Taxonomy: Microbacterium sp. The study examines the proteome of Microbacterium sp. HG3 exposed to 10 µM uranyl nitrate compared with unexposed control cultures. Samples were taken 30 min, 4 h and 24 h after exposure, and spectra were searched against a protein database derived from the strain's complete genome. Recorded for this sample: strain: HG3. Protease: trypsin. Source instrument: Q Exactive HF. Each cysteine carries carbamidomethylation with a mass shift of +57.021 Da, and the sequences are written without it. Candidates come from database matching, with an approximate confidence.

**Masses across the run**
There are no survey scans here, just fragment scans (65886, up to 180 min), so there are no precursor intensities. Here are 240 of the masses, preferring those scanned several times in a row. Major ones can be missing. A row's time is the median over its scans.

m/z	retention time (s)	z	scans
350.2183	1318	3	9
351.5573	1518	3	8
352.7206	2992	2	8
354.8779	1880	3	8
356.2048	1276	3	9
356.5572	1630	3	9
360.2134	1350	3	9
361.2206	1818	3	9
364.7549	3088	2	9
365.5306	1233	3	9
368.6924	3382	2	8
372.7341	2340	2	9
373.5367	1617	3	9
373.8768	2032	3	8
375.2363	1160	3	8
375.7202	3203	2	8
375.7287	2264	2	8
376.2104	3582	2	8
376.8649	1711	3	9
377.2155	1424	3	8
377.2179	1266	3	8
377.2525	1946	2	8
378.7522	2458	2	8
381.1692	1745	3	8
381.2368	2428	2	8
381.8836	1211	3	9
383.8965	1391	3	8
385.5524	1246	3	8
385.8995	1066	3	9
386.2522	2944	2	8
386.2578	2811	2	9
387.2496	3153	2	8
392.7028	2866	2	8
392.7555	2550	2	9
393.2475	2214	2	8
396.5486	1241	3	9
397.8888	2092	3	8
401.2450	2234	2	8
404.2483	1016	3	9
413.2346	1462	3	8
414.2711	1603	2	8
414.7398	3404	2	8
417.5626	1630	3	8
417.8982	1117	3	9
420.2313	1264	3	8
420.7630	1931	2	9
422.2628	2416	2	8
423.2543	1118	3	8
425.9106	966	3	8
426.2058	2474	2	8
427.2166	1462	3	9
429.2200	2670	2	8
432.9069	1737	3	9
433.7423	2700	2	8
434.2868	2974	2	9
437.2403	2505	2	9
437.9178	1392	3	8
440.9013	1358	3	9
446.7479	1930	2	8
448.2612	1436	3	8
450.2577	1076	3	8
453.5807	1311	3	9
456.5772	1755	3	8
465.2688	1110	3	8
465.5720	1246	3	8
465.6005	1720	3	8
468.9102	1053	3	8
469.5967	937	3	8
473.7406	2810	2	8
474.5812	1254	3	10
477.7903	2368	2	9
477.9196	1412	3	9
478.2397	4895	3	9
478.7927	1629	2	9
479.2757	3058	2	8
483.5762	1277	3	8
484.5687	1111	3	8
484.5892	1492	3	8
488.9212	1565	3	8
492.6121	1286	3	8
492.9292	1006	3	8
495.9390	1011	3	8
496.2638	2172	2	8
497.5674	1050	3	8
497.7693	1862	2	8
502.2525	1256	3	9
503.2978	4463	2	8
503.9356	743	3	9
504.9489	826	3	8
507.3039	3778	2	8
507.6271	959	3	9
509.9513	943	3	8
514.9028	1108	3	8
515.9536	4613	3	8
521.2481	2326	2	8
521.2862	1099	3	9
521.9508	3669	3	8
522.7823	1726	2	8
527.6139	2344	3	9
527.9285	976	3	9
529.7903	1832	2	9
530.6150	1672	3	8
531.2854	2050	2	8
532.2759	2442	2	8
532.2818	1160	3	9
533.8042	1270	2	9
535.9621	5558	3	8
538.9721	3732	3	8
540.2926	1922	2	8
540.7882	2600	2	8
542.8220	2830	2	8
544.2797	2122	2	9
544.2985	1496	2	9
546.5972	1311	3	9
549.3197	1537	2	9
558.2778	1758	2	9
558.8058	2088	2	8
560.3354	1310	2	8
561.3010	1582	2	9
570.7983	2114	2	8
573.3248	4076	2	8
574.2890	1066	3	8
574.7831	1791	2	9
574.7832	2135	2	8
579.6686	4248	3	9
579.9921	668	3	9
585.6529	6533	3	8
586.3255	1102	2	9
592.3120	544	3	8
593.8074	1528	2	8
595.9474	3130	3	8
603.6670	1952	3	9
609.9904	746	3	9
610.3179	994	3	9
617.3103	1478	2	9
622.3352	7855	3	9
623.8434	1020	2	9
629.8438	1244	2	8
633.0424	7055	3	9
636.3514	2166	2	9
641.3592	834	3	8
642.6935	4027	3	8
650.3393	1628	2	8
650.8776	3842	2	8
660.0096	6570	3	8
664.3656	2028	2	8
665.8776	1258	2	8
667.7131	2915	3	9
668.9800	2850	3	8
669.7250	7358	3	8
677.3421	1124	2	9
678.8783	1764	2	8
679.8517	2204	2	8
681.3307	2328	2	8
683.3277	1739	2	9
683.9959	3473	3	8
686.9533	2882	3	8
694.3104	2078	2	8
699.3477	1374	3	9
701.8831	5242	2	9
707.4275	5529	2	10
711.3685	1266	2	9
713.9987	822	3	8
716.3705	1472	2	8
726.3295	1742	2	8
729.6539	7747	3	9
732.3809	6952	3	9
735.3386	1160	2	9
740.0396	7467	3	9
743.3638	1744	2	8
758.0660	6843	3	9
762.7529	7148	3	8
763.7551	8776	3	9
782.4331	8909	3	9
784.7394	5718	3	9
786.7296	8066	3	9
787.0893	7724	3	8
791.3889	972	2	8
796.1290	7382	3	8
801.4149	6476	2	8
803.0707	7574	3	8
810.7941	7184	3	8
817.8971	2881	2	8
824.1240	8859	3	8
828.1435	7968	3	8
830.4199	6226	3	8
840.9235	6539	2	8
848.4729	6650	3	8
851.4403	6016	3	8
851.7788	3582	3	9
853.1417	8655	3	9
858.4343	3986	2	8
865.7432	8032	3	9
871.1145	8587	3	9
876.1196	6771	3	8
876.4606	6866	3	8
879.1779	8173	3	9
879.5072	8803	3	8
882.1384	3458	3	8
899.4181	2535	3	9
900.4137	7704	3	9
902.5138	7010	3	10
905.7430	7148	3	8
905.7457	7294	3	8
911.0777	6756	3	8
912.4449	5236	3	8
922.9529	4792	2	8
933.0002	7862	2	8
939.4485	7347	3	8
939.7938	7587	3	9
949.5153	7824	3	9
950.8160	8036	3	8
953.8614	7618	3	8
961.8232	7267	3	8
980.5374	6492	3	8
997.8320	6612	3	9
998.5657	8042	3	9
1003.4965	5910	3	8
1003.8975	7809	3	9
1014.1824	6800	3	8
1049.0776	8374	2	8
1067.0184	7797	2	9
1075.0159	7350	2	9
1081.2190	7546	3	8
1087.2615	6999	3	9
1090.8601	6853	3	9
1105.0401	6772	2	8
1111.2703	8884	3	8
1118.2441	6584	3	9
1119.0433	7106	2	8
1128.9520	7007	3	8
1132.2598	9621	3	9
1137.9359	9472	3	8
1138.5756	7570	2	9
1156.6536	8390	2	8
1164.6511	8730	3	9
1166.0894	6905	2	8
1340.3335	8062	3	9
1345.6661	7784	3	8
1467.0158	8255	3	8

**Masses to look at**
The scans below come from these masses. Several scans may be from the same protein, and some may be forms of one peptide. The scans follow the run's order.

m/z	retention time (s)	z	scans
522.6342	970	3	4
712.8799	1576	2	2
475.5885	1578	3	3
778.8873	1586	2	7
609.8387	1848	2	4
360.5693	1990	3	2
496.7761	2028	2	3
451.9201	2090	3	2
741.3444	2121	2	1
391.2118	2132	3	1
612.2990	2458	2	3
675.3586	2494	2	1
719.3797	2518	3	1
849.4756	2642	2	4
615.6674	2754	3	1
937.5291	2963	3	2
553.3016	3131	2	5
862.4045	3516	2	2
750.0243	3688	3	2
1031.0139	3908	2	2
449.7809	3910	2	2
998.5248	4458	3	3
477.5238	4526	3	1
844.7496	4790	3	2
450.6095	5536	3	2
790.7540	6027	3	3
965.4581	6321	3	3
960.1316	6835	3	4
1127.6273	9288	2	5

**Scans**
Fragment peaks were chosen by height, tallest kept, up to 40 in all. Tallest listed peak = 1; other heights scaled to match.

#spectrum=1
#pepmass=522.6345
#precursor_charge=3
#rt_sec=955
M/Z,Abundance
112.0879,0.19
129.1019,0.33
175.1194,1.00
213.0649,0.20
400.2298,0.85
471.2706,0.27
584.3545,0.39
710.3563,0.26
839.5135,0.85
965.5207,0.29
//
Candidate: ALRRDDVGVIAPGAR (confidence 65%); or ALRRDDVGVLAPGAR (confidence 20%)
I/L variants: identical fragment masses.
Source protein: Imidazolonepropionase (hutI, A0ACD4B7A1, Microbacterium maritypicum)
Fragment matches (best match): 112.0879: imm. R-NH3, 175.1194: y1, 400.2298: y4, 471.2706: y5, 584.3545: y6, 710.3563: b6-NH3, 839.5135: y9, 965.5207: b9-NH3

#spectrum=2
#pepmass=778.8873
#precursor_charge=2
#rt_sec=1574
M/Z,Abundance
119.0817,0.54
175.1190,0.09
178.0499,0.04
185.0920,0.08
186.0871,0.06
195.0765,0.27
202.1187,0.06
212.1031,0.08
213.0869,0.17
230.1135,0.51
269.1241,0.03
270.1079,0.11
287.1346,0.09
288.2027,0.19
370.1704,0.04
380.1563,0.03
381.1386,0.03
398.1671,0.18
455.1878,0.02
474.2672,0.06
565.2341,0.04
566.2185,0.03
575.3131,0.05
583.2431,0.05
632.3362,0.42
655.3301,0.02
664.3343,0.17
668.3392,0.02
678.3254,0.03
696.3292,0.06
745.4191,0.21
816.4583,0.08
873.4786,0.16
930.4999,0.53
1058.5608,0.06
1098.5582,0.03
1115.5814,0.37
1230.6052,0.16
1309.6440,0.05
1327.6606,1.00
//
Candidate: TQPDGQGGAIGTGELR (confidence 99%)
Fragment matches: 175.1190: y1, 186.0871: int. GQ, 202.1187: a2, 212.1031: b2-H2O, 213.0869: b2-NH3, 230.1135: b2, 270.1079: int. PDG, 288.2027: y2, 398.1671: int. QPDG, 455.1878: int. PDGQG, 474.2672: y4, 575.3131: y5, 632.3362: y6, 655.3301: y14-H2O 2+, 664.3343: y14 2+, 745.4191: y7, 816.4583: y8, 873.4786: y9, 930.4999: y10, 1058.5608: y11, 1098.5582: y12-NH3, 1115.5814: y12, 1230.6052: y13, 1309.6440: y14-H2O, 1327.6606: y14

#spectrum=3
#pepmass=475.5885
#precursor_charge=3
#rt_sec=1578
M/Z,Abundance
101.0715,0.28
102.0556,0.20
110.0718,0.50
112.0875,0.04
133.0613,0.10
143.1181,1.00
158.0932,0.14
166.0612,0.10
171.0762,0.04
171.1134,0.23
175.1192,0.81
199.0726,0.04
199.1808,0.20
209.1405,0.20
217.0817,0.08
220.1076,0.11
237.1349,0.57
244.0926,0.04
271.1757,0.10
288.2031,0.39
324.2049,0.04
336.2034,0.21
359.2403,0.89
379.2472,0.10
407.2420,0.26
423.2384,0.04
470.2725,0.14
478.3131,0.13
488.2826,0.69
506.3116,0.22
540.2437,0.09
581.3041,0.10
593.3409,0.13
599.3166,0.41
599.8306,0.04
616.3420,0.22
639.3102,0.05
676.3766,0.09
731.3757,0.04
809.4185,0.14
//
Candidate: GLVHVSTDQEALR (confidence 99%)
Source protein: Tyrosine--tRNA ligase (tyrS, A0AAD3ZYT3, Microbacterium maritypicum)
Fragment matches: 101.0715: imm. Q, 102.0556: imm. E, 110.0718: imm. H, 112.0875: imm. R-NH3, 143.1181: a2, 158.0932: y1-NH3, 171.1134: b2, 175.1192: y1, 199.0726: int. TD-H2O, 209.1405: int. VH-CO, 217.0817: int. TD, 237.1349: int. VH, 244.0926: int. DQ, 271.1757: y2-NH3, 288.2031: y2, 336.2034: int. VHV, 359.2403: y3, 379.2472: a4, 407.2420: b4, 423.2384: int. VHVS, 470.2725: y4-H2O, 478.3131: a5, 488.2826: y4, 506.3116: b5, 593.3409: b6, 599.3166: y5-NH3, 616.3420: y5, 676.3766: b7-H2O, 731.3757: y6, 809.4185: b8

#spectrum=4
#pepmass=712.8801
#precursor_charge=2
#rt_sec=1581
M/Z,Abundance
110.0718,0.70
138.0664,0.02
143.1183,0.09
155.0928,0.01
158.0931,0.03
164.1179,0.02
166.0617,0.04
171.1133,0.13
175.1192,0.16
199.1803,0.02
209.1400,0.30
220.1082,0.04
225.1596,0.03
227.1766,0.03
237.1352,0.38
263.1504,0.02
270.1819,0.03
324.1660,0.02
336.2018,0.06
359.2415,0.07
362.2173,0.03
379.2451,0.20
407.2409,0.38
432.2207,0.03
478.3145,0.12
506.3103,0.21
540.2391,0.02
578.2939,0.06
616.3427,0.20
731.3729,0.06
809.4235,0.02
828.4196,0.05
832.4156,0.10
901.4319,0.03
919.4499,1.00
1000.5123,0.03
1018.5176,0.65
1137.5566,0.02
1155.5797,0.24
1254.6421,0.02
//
The same neutral mass as scan 3, in a different charge state and at about the same time. Shared peaks include that scan's b2, b4, b5, b8, y1, y3, y5 and y6.
Candidate: GLVHVSTDQEALR (confidence 99%)
Source protein: Tyrosine--tRNA ligase (tyrS, A0AAD3ZYT3, Microbacterium maritypicum)
Fragment matches: 110.0718: imm. H, 143.1183: a2, 158.0931: y1-NH3, 171.1133: b2, 175.1192: y1, 209.1400: int. VH-CO, 237.1352: int. VH, 270.1819: b3, 324.1660: int. HVS, 336.2018: int. VHV, 359.2415: y3, 379.2451: a4, 407.2409: b4, 478.3145: a5, 506.3103: b5, 578.2939: y10 2+, 616.3427: y5, 731.3729: y6, 809.4235: b8, 832.4156: y7, 901.4319: y8-H2O, 919.4499: y8, 1000.5123: y9-H2O, 1018.5176: y9, 1137.5566: b11, 1155.5797: y10, 1254.6421: y11

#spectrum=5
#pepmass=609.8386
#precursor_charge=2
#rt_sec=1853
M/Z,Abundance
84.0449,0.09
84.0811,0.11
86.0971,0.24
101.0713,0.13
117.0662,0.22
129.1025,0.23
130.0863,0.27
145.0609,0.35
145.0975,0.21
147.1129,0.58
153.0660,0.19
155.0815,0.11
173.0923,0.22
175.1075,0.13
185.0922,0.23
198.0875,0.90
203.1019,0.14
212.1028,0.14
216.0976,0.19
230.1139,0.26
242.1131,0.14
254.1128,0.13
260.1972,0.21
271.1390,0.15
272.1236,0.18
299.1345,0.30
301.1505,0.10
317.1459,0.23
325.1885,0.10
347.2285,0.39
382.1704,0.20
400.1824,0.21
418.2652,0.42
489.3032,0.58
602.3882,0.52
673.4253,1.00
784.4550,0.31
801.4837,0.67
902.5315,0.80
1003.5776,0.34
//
Candidate: GSATTQALAASIK (confidence 99%)
Source protein: ATP synthase subunit delta (atpH, A0AAD3ZZS2, Microbacterium maritypicum)
Fragment matches: 84.0449: imm. Q-NH3, 84.0811: imm. K-NH3, 86.0971: imm. L/I, 101.0713: imm. Q, 117.0662: a2, 129.1025: y1-H2O, 130.0863: y1-NH3, 145.0609: b2, 145.0975: int. AT-CO, 147.1129: y1, 155.0815: int. AT-H2O, 173.0923: int. AT, 175.1075: int. TT-CO, 185.0922: int. TT-H2O, 198.0875: b3-H2O, 203.1019: int. TT, 212.1028: int. TQ-H2O, 216.0976: b3, 230.1139: int. TQ, 260.1972: y2, 299.1345: b4-H2O, 301.1505: int. TQA, 317.1459: b4, 347.2285: y3, 400.1824: b5-H2O, 418.2652: y4, 489.3032: y5, 602.3882: y6, 673.4253: y7, 784.4550: y8-NH3, 801.4837: y8, 902.5315: y9, 1003.5776: y10

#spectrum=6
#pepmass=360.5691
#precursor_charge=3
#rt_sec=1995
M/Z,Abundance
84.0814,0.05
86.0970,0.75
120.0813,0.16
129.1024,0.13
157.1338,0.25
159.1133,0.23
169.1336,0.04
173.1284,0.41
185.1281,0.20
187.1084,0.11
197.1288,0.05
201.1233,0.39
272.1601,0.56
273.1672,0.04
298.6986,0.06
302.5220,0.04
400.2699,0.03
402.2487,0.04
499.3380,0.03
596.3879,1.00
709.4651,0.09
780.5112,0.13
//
Candidate: VSIAIPVKPR (confidence 99%)
Fragment matches: 84.0814: imm. K-NH3, 86.0970: imm. L/I, 157.1338: int. IA-CO, 159.1133: a2, 169.1336: int. PV-CO, 173.1284: int. SI-CO, 185.1281: int. IA, 187.1084: b2, 197.1288: int. PV, 201.1233: int. SI, 272.1601: int. SIA, 298.6986: y5 2+, 400.2699: y3, 499.3380: y4, 596.3879: y5, 709.4651: y6, 780.5112: y7

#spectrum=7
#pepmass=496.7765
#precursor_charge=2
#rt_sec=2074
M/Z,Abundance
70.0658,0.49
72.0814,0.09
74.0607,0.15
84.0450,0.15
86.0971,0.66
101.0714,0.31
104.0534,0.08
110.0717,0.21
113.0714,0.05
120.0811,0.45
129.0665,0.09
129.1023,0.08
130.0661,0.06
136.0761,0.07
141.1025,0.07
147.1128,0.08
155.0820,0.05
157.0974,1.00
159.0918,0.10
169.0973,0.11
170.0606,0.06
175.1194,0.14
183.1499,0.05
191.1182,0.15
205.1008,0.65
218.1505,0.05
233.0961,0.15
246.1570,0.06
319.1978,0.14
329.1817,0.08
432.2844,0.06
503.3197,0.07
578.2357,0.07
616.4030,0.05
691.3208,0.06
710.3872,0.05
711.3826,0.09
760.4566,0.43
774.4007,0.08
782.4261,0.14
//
Candidate: TMGSLALTAK (confidence 99%)
Source protein: Acetylornithine aminotransferase (argD, A0A4Y4B7L6, Microbacterium maritypicum)
Fragment matches: 74.0607: a1, 86.0971: imm. L/I, 104.0534: imm. M, 129.1023: y1-H2O, 147.1128: y1, 205.1008: a2, 218.1505: y2, 233.0961: b2, 319.1978: y3, 329.1817: int. GSLA, 432.2844: y4, 503.3197: y5, 616.4030: y6, 760.4566: y8

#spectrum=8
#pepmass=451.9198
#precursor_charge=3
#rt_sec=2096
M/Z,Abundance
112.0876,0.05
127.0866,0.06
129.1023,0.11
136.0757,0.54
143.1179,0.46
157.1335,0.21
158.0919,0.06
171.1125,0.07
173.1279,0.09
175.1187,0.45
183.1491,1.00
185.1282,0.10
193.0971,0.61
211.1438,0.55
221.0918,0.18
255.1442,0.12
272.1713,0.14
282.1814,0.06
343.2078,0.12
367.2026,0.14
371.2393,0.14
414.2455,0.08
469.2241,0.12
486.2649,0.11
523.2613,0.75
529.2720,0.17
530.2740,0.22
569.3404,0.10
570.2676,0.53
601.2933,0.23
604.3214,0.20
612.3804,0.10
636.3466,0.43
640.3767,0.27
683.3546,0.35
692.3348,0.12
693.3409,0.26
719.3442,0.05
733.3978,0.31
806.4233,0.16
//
Candidate: IREGIAIDDVPR (confidence 99%)
Fragment matches: 112.0876: imm. R-NH3, 127.0866: b2-NH3 2+, 158.0919: y1-NH3, 175.1187: y1, 255.1442: y2-NH3, 272.1713: y2, 371.2393: y3, 486.2649: y4, 569.3404: b5, 601.2933: y5, 612.3804: a6, 640.3767: b6

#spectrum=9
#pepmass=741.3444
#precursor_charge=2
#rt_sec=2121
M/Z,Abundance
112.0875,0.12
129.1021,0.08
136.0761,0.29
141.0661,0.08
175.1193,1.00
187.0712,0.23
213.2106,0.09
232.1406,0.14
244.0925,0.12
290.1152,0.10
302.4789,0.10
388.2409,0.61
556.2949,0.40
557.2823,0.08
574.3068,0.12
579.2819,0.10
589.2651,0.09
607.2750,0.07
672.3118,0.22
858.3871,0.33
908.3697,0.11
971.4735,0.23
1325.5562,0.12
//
Candidate: GEGSYLWDADGRR (confidence 99%)
Source protein: Acetylornithine aminotransferase (argD, A0A4Y4B7L6, Microbacterium maritypicum)
Fragment matches: 112.0875: imm. R-NH3, 136.0761: imm. Y, 175.1193: y1, 187.0712: b2, 244.0925: b3, 388.2409: y3, 556.2949: y5-H2O, 557.2823: y5-NH3, 574.3068: y5, 589.2651: b6-H2O, 607.2750: b6, 672.3118: y6-NH3, 858.3871: y7-NH3, 908.3697: b8, 971.4735: y8-NH3

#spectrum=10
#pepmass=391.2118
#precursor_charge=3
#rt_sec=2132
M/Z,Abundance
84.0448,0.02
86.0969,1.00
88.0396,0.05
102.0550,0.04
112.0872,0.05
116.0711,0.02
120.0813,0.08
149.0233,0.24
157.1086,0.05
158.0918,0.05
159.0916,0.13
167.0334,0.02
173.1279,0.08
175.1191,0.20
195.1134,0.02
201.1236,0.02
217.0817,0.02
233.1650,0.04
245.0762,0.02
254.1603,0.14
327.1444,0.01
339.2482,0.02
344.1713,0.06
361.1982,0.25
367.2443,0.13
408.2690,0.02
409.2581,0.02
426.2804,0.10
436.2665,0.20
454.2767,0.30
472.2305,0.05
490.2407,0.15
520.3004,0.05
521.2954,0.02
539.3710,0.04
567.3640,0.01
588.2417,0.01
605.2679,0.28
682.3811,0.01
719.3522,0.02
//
Candidate: RPISIDEWR (confidence 99%)
Source protein: Branched-chain amino acid aminotransferase (NMQ05_10025, A0ACD4B1Y8, Microbacterium maritypicum)
Fragment matches: 84.0448: imm. E-H2O, 86.0969: imm. L/I, 88.0396: imm. D, 102.0550: imm. E, 112.0872: imm. R-NH3, 157.1086: y1-H2O, 158.0918: y1-NH3, 159.0916: imm. W, 173.1279: int. IS-CO, 175.1191: y1, 201.1236: int. IS, 217.0817: int. DE-CO, 245.0762: int. DE, 254.1603: b2, 339.2482: a3, 344.1713: y2-NH3, 361.1982: y2, 367.2443: b3, 426.2804: a4, 436.2665: b4-H2O, 454.2767: b4, 472.2305: y3-H2O, 490.2407: y3, 567.3640: b5, 588.2417: y4-NH3, 605.2679: y4, 682.3811: b6

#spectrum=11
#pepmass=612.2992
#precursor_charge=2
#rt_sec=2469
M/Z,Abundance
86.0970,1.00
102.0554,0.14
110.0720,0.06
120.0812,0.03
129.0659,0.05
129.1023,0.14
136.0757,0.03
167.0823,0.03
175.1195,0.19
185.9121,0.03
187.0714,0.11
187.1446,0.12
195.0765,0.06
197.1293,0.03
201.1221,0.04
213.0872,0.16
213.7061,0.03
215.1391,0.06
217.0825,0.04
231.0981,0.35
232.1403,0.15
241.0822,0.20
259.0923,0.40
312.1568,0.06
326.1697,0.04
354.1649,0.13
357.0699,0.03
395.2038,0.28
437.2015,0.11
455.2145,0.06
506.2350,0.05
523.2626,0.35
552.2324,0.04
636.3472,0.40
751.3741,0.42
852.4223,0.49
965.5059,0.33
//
Candidate: EELTDIQYGR (confidence 99%)
Source protein: Branched-chain amino acid aminotransferase (NMQ05_10025, A0ACD4B1Y8, Microbacterium maritypicum)
Fragment matches: 86.0970: imm. L/I, 102.0554: a1, 136.0757: imm. Y, 175.1195: y1, 187.1446: int. LT-CO, 197.1293: int. LT-H2O, 215.1391: int. LT, 217.0825: int. TD, 231.0981: a2, 232.1403: y2, 241.0822: b2-H2O, 259.0923: b2, 354.1649: b3-H2O, 395.2038: y3, 455.2145: b4-H2O, 506.2350: y4-NH3, 523.2626: y4, 636.3472: y5, 751.3741: y6, 852.4223: y7, 965.5059: y8

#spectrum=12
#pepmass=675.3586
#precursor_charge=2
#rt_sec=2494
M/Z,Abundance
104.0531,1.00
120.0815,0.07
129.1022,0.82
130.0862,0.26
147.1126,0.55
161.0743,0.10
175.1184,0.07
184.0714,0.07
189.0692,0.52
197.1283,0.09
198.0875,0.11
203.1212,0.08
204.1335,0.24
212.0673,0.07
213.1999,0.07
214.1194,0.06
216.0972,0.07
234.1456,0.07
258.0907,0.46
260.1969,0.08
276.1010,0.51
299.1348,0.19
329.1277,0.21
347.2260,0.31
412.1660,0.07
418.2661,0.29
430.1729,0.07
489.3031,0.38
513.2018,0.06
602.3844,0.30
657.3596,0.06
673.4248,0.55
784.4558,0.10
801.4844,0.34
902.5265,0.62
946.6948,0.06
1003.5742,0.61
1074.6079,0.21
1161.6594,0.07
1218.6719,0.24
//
Relative to scan 5, the neutral mass is about 131.04 Da heavier. Recurring here: scan 5's y3, y4, y5, y6, y7, y8, y9 and y10. Moved by the same mass: scan 5's b2 to 276.1010 (b3 here).
Candidate: MGSATTQALAASIK (confidence 99%)
Source protein: ATP synthase subunit delta (atpH, A0AAD3ZZS2, Microbacterium maritypicum)
Fragment matches: 104.0531: imm. M, 129.1022: y1-H2O, 130.0862: y1-NH3, 147.1126: y1, 161.0743: a2, 189.0692: b2, 198.0875: int. GSA-H2O, 216.0972: int. GSA, 258.0907: b3-H2O, 260.1969: y2, 276.1010: b3, 329.1277: b4-H2O, 347.2260: y3, 418.2661: y4, 430.1729: b5-H2O, 489.3031: y5, 602.3844: y6, 673.4248: y7, 784.4558: y8-NH3, 801.4844: y8, 902.5265: y9, 1003.5742: y10, 1074.6079: y11, 1161.6594: y12, 1218.6719: y13

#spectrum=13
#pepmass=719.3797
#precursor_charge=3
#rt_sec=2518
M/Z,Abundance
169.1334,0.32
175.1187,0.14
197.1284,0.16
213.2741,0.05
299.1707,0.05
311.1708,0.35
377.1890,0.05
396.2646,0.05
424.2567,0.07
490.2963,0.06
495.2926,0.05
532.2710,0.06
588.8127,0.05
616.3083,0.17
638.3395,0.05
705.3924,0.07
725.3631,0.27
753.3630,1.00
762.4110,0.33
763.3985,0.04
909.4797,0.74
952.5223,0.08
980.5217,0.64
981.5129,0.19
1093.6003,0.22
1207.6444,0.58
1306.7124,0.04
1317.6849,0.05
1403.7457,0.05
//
Candidate: DRVTSGHPVNLAFGTNTTLR (confidence 99%)
Fragment matches: 169.1334: int. PV-CO, 175.1187: y1, 197.1284: int. PV, 299.1707: int. NLA, 311.1708: int. PVN, 377.1890: b7 2+, 424.2567: int. PVNL, 490.2963: y4, 495.2926: int. PVNLA, 532.2710: b10 2+, 588.8127: b11 2+, 616.3083: b6, 705.3924: y6, 753.3630: b7, 762.4110: y7, 909.4797: y8, 980.5217: y9, 1093.6003: y10, 1207.6444: y11, 1306.7124: y12, 1403.7457: y13

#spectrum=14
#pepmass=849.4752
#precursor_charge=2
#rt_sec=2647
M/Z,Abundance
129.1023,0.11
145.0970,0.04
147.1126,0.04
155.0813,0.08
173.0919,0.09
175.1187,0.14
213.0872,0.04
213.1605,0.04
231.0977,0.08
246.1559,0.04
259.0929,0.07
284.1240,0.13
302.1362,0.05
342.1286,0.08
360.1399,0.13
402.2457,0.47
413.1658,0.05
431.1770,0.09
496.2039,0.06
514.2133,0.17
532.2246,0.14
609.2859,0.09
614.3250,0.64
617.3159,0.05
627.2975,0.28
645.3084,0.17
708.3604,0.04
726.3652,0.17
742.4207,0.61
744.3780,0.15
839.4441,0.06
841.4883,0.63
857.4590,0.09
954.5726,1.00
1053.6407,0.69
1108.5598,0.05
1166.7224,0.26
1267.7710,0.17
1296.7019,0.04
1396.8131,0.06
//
Candidate: ATEETLVLVKPDGVAR (confidence 99%)
Source protein: Nucleoside-diphosphate kinase (ndk, A0ACD4BAJ8, Microbacterium maritypicum)
Fragment matches: 145.0970: a2, 155.0813: b2-H2O, 173.0919: b2, 175.1187: y1, 213.0872: int. PD, 213.1605: int. LV, 231.0977: int. TE, 246.1559: y2, 259.0929: int. EE, 284.1240: b3-H2O, 302.1362: b3, 342.1286: int. TEE-H2O, 360.1399: int. TEE, 402.2457: y4, 413.1658: b4-H2O, 431.1770: b4, 514.2133: b5-H2O, 532.2246: b5, 614.3250: y6, 617.3159: a6, 627.2975: b6-H2O, 645.3084: b6, 726.3652: b7-H2O, 742.4207: y7, 744.3780: b7, 839.4441: b8-H2O, 841.4883: y8, 857.4590: b8, 954.5726: y9, 1053.6407: y10, 1166.7224: y11, 1267.7710: y12, 1296.7019: b12, 1396.8131: y13

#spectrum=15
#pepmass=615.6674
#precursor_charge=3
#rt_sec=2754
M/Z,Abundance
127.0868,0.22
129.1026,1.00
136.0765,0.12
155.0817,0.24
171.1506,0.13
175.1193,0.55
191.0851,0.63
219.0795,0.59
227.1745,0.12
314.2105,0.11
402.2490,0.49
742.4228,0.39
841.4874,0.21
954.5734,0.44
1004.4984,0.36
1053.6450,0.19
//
Compared with scan 14, the neutral mass is about 147.04 Da heavier. The peaks in common include that scan's y1, y4, y7, y8, y9 and y10. Shifted by that mass: that scan's b8 to 1004.4984 (b9 here).
Candidate: M(+15.99)ATEETLVLVKPDGVAR (confidence 90%)
Source protein: Nucleoside-diphosphate kinase (ndk, A0ACD4BAJ8, Microbacterium maritypicum)
Fragment matches: 155.0817: b2-CH4SO, 175.1193: y1, 191.0851: a2, 219.0795: b2, 314.2105: int. TLV, 402.2490: y4, 742.4228: y7, 841.4874: y8, 954.5734: y9, 1004.4984: b9, 1053.6450: y10

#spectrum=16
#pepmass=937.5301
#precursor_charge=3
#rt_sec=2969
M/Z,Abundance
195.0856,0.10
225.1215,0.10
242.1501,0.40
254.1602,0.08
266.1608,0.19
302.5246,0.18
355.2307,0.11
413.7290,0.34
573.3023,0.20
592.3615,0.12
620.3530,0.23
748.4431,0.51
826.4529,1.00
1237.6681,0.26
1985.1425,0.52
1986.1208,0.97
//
Candidate: IQLAGHKPLGLVGGSTGLIGDPRPTAER (confidence 55%)
Source protein: Tyrosine--tRNA ligase (tyrS, A0AAD3ZYT3, Microbacterium maritypicum), if the peptide is right
Fragment matches: 195.0856: int. GH, 225.1215: b2-NH3, 242.1501: b2, 254.1602: int. PR, 266.1608: int. HK, 355.2307: b3, 413.7290: y7 2+, 573.3023: y5, 620.3530: b6, 748.4431: b7, 826.4529: y7, 1985.1425: b21

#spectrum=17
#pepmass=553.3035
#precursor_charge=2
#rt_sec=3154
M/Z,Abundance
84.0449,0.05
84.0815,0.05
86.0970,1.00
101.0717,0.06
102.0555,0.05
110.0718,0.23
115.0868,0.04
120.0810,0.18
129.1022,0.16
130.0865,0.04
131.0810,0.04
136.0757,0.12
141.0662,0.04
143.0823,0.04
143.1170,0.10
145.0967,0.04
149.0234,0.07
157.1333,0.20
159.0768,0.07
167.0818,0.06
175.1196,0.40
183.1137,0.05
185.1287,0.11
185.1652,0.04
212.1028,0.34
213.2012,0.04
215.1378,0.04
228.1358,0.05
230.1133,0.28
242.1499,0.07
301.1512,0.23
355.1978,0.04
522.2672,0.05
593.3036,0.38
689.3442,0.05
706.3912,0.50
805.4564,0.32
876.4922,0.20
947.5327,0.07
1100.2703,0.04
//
Candidate: ASAAVIAEFAR (confidence 99%)
Source protein: Serine/threonine protein phosphatase (MLI01_16190, A0A4Y4B8X0, Microbacterium maritypicum)
Fragment matches: 84.0449: imm. E-H2O, 86.0970: imm. L/I, 102.0555: imm. E, 115.0868: int. AA-CO, 120.0810: imm. F, 131.0810: a2, 141.0662: b2-H2O, 143.0823: int. AA, 157.1333: int. IA-CO, 159.0768: b2, 175.1196: y1, 185.1287: int. IA, 212.1028: b3-H2O, 230.1133: b3, 242.1499: int. AAV, 301.1512: b4, 522.2672: y4, 593.3036: y5, 706.3912: y6, 805.4564: y7, 876.4922: y8, 947.5327: y9

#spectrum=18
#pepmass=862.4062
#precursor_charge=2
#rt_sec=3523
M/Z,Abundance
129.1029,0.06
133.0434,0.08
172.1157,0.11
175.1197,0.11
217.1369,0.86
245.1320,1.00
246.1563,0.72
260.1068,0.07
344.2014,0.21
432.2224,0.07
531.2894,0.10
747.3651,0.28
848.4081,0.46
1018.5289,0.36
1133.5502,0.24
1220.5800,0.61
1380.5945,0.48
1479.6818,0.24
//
Candidate: MLVCSDGLTSEVADAR (confidence 99%)
Source protein: Serine/threonine protein phosphatase (MLI01_16190, A0A4Y4B8X0, Microbacterium maritypicum)
Fragment matches: 133.0434: imm. C(cam), 175.1197: y1, 217.1369: a2, 245.1320: b2, 246.1563: y2, 260.1068: int. VC, 344.2014: b3, 432.2224: y4, 531.2894: y5, 747.3651: y7, 848.4081: y8, 1018.5289: y10, 1133.5502: y11, 1220.5800: y12, 1380.5945: y13, 1479.6818: y14

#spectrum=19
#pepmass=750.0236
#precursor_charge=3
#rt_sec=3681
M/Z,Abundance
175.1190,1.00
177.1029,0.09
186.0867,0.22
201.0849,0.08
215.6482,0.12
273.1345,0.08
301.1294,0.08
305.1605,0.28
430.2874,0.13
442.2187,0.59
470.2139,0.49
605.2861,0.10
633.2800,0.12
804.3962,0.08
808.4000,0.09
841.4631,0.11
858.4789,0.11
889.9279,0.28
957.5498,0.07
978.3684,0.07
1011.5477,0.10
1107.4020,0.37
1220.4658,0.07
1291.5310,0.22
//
Candidate: AGGFHYDDDELAVAELDVRR (confidence 99%)
Fragment matches: 175.1190: y1, 186.0867: b3, 201.0849: int. AE, 215.6482: y3 2+, 273.1345: int. HY-CO, 301.1294: int. HY, 430.2874: y3, 442.2187: a5, 470.2139: b5, 605.2861: a6, 633.2800: b6, 808.4000: y14 2+, 841.4631: y7-NH3, 858.4789: y7, 889.9279: y15 2+, 957.5498: y8, 978.3684: b9, 1011.5477: y9-NH3, 1107.4020: b10, 1291.5310: b12

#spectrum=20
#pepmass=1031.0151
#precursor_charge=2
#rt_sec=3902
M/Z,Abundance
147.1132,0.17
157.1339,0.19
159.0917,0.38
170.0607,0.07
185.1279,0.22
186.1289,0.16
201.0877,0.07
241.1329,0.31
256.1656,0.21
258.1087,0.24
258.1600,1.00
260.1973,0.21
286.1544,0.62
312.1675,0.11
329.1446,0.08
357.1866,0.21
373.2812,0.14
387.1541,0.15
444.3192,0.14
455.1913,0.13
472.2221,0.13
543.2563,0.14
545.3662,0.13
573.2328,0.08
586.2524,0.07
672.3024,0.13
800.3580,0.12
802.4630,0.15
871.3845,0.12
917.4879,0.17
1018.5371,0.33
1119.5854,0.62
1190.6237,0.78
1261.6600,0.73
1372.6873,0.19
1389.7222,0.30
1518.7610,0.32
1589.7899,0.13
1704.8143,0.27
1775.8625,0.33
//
Candidate: WVADAEQAATTDEQTALLK (confidence 99%)
Fragment matches: 147.1132: y1, 157.1339: int. AL-CO, 159.0917: imm. W, 185.1279: int. AL, 201.0877: int. AE, 258.1087: int. EQ, 258.1600: a2, 260.1973: y2, 286.1544: b2, 329.1446: int. AEQ, 357.1866: b3, 373.2812: y3, 444.3192: y4, 472.2221: b4, 543.2563: b5, 545.3662: y5, 672.3024: b6, 800.3580: b7, 802.4630: y7, 871.3845: b8, 917.4879: y8, 1018.5371: y9, 1119.5854: y10, 1190.6237: y11, 1261.6600: y12, 1372.6873: y13-NH3, 1389.7222: y13, 1518.7610: y14, 1589.7899: y15, 1704.8143: y16, 1775.8625: y17

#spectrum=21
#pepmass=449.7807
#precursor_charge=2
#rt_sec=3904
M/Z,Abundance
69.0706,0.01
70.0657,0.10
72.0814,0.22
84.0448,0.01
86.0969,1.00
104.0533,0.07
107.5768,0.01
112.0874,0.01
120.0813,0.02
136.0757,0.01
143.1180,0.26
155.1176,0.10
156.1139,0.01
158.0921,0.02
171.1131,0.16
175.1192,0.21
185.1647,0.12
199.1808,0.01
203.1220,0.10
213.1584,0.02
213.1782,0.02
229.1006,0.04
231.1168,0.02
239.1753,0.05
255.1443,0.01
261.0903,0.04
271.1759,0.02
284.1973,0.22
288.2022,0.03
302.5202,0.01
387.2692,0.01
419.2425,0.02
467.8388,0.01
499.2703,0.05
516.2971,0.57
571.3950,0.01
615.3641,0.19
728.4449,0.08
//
Candidate: GLIVPMIR (confidence 99%)
Source protein: Dihydrolipoamide acetyltransferase component of pyruvate dehydrogenase complex (PWF71_08550, A0AAJ5VEG3, Microbacterium maritypicum)
Fragment matches: 70.0657: imm. P, 72.0814: imm. V, 86.0969: imm. L/I, 104.0533: imm. M, 112.0874: imm. R-NH3, 143.1180: a2, 158.0921: y1-NH3, 171.1131: b2, 175.1192: y1, 185.1647: int. IV-CO, 213.1584: int. IV, 229.1006: int. PM, 271.1759: y2-NH3, 284.1973: b3, 288.2022: y2, 419.2425: y3, 499.2703: y4-NH3, 516.2971: y4, 615.3641: y5, 728.4449: y6

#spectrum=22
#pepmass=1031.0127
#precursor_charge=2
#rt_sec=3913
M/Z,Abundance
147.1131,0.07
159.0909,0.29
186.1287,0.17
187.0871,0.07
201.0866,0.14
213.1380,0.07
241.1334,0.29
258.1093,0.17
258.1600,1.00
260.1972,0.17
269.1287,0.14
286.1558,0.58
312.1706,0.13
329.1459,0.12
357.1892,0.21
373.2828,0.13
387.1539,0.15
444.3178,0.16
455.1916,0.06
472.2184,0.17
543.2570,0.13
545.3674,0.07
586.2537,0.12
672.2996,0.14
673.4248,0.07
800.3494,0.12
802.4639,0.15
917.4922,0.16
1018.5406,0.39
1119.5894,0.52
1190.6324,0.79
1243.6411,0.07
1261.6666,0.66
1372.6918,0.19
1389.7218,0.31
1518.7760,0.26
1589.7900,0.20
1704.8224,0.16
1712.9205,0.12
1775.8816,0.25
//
The same precursor as scan 20 and at about the same time. Shared peaks include that scan's y10, y11, y12, y13, y14, y15, y16 and y17.
Candidate: WVADAEQAATTDEQTALLK (confidence 99%)
Fragment matches: 147.1131: y1, 159.0909: imm. W, 201.0866: int. AE, 258.1093: int. EQ, 258.1600: a2, 260.1972: y2, 286.1558: b2, 329.1459: int. AEQ, 357.1892: b3, 373.2828: y3, 387.1539: int. ADAE, 444.3178: y4, 472.2184: b4, 543.2570: b5, 545.3674: y5, 672.2996: b6, 673.4248: y6, 800.3494: b7, 802.4639: y7, 917.4922: y8, 1018.5406: y9, 1119.5894: y10, 1190.6324: y11, 1243.6411: y12-H2O, 1261.6666: y12, 1372.6918: y13-NH3, 1389.7218: y13, 1518.7760: y14, 1589.7900: y15, 1704.8224: y16, 1775.8816: y17

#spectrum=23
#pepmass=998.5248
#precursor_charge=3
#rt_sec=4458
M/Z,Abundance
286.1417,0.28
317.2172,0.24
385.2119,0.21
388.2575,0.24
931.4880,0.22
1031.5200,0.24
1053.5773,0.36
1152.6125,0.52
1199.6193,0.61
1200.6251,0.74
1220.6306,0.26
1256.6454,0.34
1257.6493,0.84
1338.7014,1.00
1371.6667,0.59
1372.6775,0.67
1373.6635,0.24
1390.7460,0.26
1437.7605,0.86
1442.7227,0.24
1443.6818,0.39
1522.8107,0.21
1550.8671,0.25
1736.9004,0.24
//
Candidate: no peptide assigned

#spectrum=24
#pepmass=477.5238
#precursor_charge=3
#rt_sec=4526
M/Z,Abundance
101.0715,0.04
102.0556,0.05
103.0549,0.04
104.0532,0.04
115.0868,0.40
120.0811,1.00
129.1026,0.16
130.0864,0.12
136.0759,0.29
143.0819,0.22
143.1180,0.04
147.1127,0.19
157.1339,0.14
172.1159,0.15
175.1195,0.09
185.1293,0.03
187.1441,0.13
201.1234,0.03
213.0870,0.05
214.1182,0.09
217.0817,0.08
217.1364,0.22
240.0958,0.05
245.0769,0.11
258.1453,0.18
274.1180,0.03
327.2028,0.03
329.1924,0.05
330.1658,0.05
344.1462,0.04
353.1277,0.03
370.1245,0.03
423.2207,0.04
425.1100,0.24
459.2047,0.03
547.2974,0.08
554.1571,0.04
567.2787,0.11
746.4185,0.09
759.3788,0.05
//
Candidate: not identified

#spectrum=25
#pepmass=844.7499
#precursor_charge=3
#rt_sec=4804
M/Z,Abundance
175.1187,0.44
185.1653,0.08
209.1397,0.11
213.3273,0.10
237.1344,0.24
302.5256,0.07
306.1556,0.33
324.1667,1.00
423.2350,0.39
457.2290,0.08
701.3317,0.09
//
Candidate: SVHVLGYLFDPEDEALRAETDR (confidence 60%)
Fragment matches: 175.1187: y1, 209.1397: int. VH-CO, 237.1344: int. VH, 306.1556: b3-H2O, 324.1667: b3, 423.2350: b4, 701.3317: y12 2+

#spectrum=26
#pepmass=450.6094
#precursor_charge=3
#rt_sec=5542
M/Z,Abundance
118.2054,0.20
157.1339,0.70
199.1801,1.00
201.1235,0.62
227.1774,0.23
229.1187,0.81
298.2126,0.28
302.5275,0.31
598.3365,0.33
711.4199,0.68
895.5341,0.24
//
Candidate: LDLLAILASHGVK (confidence 90%)
Fragment matches: 199.1801: int. LL-CO, 201.1235: a2, 227.1774: int. LL, 229.1187: b2, 298.2126: int. LLA, 598.3365: y6, 711.4199: y7, 895.5341: y9

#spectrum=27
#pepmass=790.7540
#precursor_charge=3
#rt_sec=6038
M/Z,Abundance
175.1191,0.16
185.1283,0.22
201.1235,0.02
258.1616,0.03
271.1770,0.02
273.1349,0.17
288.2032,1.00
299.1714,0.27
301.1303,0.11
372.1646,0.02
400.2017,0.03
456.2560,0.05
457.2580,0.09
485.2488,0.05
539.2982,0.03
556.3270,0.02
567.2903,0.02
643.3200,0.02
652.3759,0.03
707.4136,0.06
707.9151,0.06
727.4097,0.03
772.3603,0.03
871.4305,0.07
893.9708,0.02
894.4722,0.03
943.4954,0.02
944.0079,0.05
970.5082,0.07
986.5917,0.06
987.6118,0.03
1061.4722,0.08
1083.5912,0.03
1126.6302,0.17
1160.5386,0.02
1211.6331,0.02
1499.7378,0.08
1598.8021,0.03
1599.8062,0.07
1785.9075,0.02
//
Candidate: LANWVEEDPSSRPFLLLDLR (confidence 90%)
Fragment matches: 175.1191: y1, 185.1283: b2, 271.1770: a3, 273.1349: int. NW-CO, 288.2032: y2, 299.1714: b3, 301.1303: int. NW, 372.1646: int. ANW, 457.2580: a4, 485.2488: b4, 567.2903: b5-NH3, 707.4136: y12 2+, 707.9151: y12 2+ 13C, 871.4305: b15 2+, 893.9708: y15 2+, 894.4722: y15 2+ 13C, 943.4954: y16 2+

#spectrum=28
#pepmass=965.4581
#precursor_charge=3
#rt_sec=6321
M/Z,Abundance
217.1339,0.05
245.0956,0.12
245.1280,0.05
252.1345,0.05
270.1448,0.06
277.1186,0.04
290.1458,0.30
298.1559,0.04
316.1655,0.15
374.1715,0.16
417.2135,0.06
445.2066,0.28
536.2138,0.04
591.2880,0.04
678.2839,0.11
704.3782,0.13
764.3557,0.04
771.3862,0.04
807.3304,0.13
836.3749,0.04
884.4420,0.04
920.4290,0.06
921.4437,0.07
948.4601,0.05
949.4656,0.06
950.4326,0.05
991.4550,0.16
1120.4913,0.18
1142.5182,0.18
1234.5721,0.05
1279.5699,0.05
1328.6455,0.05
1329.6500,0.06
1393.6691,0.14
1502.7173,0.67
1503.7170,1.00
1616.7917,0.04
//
Candidate: APFEPM(+15.99)PAGVEHIPATIEALEAAMDDR (confidence 90%)
Source protein: Acetylornithine aminotransferase (argD, A0A4Y4B7L6, Microbacterium maritypicum)
Fragment matches: 217.1339: int. PF-CO, 245.0956: int. PM(+15.99), 245.1280: int. PF, 252.1345: int. PAT-H2O, 270.1448: int. PAT, 277.1186: int. FE, 290.1458: y2, 298.1559: b3-H2O, 316.1655: b3, 374.1715: int. PFE, 417.2135: a4, 445.2066: b4, 536.2138: y4, 591.2880: int. PAGVEH, 678.2839: y6, 807.3304: y7, 991.4550: y9, 1120.4913: y10, 1142.5182: b11, 1279.5699: b12, 1502.7173: y14, 1503.7170: y14 13C

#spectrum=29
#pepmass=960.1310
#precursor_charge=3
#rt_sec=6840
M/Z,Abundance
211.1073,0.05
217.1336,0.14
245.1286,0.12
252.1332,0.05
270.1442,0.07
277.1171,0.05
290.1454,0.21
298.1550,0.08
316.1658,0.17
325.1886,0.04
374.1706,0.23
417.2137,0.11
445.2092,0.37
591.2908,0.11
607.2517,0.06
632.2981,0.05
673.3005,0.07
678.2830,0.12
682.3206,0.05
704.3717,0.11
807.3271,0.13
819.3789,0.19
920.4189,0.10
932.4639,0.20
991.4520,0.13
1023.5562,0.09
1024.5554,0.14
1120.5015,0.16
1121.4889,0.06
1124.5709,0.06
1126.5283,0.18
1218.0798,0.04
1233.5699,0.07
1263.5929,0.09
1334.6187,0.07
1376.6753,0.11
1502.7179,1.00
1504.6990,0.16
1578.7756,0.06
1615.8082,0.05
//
Compared with scan 28, the neutral mass is about 15.98 Da lighter. Shared peaks include that scan's b3, b4, y2, y6, y7, y9, y10 and y14. Shifted by that mass: that scan's b11 to 1126.5283, b12 to 1263.5929.
Candidate: APFEPMPAGVEHIPATIEALEAAMDDR (confidence 99%)
Source protein: Acetylornithine aminotransferase (argD, A0A4Y4B7L6, Microbacterium maritypicum)
Fragment matches: 217.1336: int. PF-CO, 245.1286: int. PF, 252.1332: int. PAT-H2O, 270.1442: int. PAT, 277.1171: int. FE, 290.1454: y2, 298.1550: b3-H2O, 316.1658: b3, 325.1886: int. PAGV, 374.1706: int. PFE, 417.2137: a4, 445.2092: b4, 591.2908: int. PAGVEH, 607.2517: y5, 632.2981: b12 2+, 673.3005: b6, 678.2830: y6, 807.3271: y7, 920.4189: y8, 932.4639: y17-H2O 2+, 991.4520: y9, 1120.5015: y10, 1126.5283: b11, 1233.5699: y11, 1263.5929: b12, 1334.6187: y12, 1376.6753: b13, 1502.7179: y14, 1615.8082: y15

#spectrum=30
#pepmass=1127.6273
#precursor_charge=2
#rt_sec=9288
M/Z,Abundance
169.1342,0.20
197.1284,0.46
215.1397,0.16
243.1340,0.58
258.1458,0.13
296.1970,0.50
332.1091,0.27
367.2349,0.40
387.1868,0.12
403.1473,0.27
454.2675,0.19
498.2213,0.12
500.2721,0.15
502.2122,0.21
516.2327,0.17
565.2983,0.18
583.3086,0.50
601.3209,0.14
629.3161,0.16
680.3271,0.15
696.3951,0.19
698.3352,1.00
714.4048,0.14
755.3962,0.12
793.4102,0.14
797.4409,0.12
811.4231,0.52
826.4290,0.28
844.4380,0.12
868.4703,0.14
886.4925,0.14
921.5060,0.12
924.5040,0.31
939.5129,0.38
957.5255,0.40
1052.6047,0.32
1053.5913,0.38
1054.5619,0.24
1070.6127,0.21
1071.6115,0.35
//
Candidate: LSGLETITAAIPVVASEDLIEI (confidence 90%)
Fragment matches: 243.1340: y2-H2O, 258.1458: b3, 296.1970: int. PVV, 332.1091: int. SED, 367.2349: int. PVVA, 387.1868: int. SGLE, 403.1473: int. ASED, 454.2675: int. PVVAS, 500.2721: b5, 583.3086: b6-H2O, 601.3209: b6, 696.3951: b7-H2O, 714.4048: b7, 797.4409: b8-H2O, 886.4925: b9, 939.5129: b10-H2O, 957.5255: b10, 1052.6047: b11-H2O, 1070.6127: b11

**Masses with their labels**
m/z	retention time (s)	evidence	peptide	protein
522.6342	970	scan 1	ALRRDDVGVIAPGAR (I or L uncertain)	hutI
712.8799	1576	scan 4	GLVHVSTDQEALR	tyrS
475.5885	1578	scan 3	GLVHVSTDQEALR	tyrS
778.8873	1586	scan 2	TQPDGQGGAIGTGELR	-
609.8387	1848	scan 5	GSATTQALAASIK	atpH
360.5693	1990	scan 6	VSIAIPVKPR	-
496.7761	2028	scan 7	TMGSLALTAK	argD
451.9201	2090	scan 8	IREGIAIDDVPR	-
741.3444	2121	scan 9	GEGSYLWDADGRR	argD
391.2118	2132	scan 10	RPISIDEWR	Branched-chain amino acid aminotransferase (A0ACD4B1Y8)
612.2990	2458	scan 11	EELTDIQYGR	Branched-chain amino acid aminotransferase (A0ACD4B1Y8)
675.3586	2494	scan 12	MGSATTQALAASIK	atpH
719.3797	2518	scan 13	DRVTSGHPVNLAFGTNTTLR	-
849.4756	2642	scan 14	ATEETLVLVKPDGVAR	ndk
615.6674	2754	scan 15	M(+15.99)ATEETLVLVKPDGVAR	ndk
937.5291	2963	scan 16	IQLAGHKPLGLVGGSTGLIGDPRPTAER (uncertain)	tyrS, if the peptide is right
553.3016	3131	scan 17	ASAAVIAEFAR	Serine/threonine protein phosphatase (A0A4Y4B8X0)
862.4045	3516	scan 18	MLVCSDGLTSEVADAR	Serine/threonine protein phosphatase (A0A4Y4B8X0)
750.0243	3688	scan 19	AGGFHYDDDELAVAELDVRR	-
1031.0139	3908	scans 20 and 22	WVADAEQAATTDEQTALLK	-
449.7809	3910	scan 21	GLIVPMIR	Dihydrolipoamide acetyltransferase component of pyruvate dehydrogenase complex (A0AAJ5VEG3)
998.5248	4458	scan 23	not assigned	-
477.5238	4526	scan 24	not assigned	-
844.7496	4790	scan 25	SVHVLGYLFDPEDEALRAETDR (uncertain)	-
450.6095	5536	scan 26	LDLLAILASHGVK	-
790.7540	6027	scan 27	LANWVEEDPSSRPFLLLDLR	-
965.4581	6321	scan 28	APFEPM(+15.99)PAGVEHIPATIEALEAAMDDR	argD
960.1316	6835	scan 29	APFEPMPAGVEHIPATIEALEAAMDDR	argD
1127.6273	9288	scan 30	LSGLETITAAIPVVASEDLIEI	-

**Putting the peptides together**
- Scans 5 and 12: 2 peptides of ATP synthase subunit delta (atpH, A0AAD3ZZS2, Microbacterium maritypicum). These scans cover residues 1-14 of its 263 residues.
- Scans 7, 9, 28 and 29: 3 peptides of Acetylornithine aminotransferase (argD, A0A4Y4B7L6, Microbacterium maritypicum). These scans cover residues 26-38, 139-148 and 153-179 of its 401 residues.
- Scans 10 and 11: 2 peptides of Branched-chain amino acid aminotransferase (NMQ05_10025, A0ACD4B1Y8, Microbacterium maritypicum). These scans cover residues 290-298 and 344-353 of its 366 residues.
- Scans 14 and 15: 2 peptides of Nucleoside-diphosphate kinase (ndk, A0ACD4BAJ8, Microbacterium maritypicum). These scans cover residues 1-17 of its 138 residues.
- Scans 17 and 18: 2 peptides of Serine/threonine protein phosphatase (MLI01_16190, A0A4Y4B8X0, Microbacterium maritypicum). These scans cover residues 48-58 and 186-201 of its 271 residues.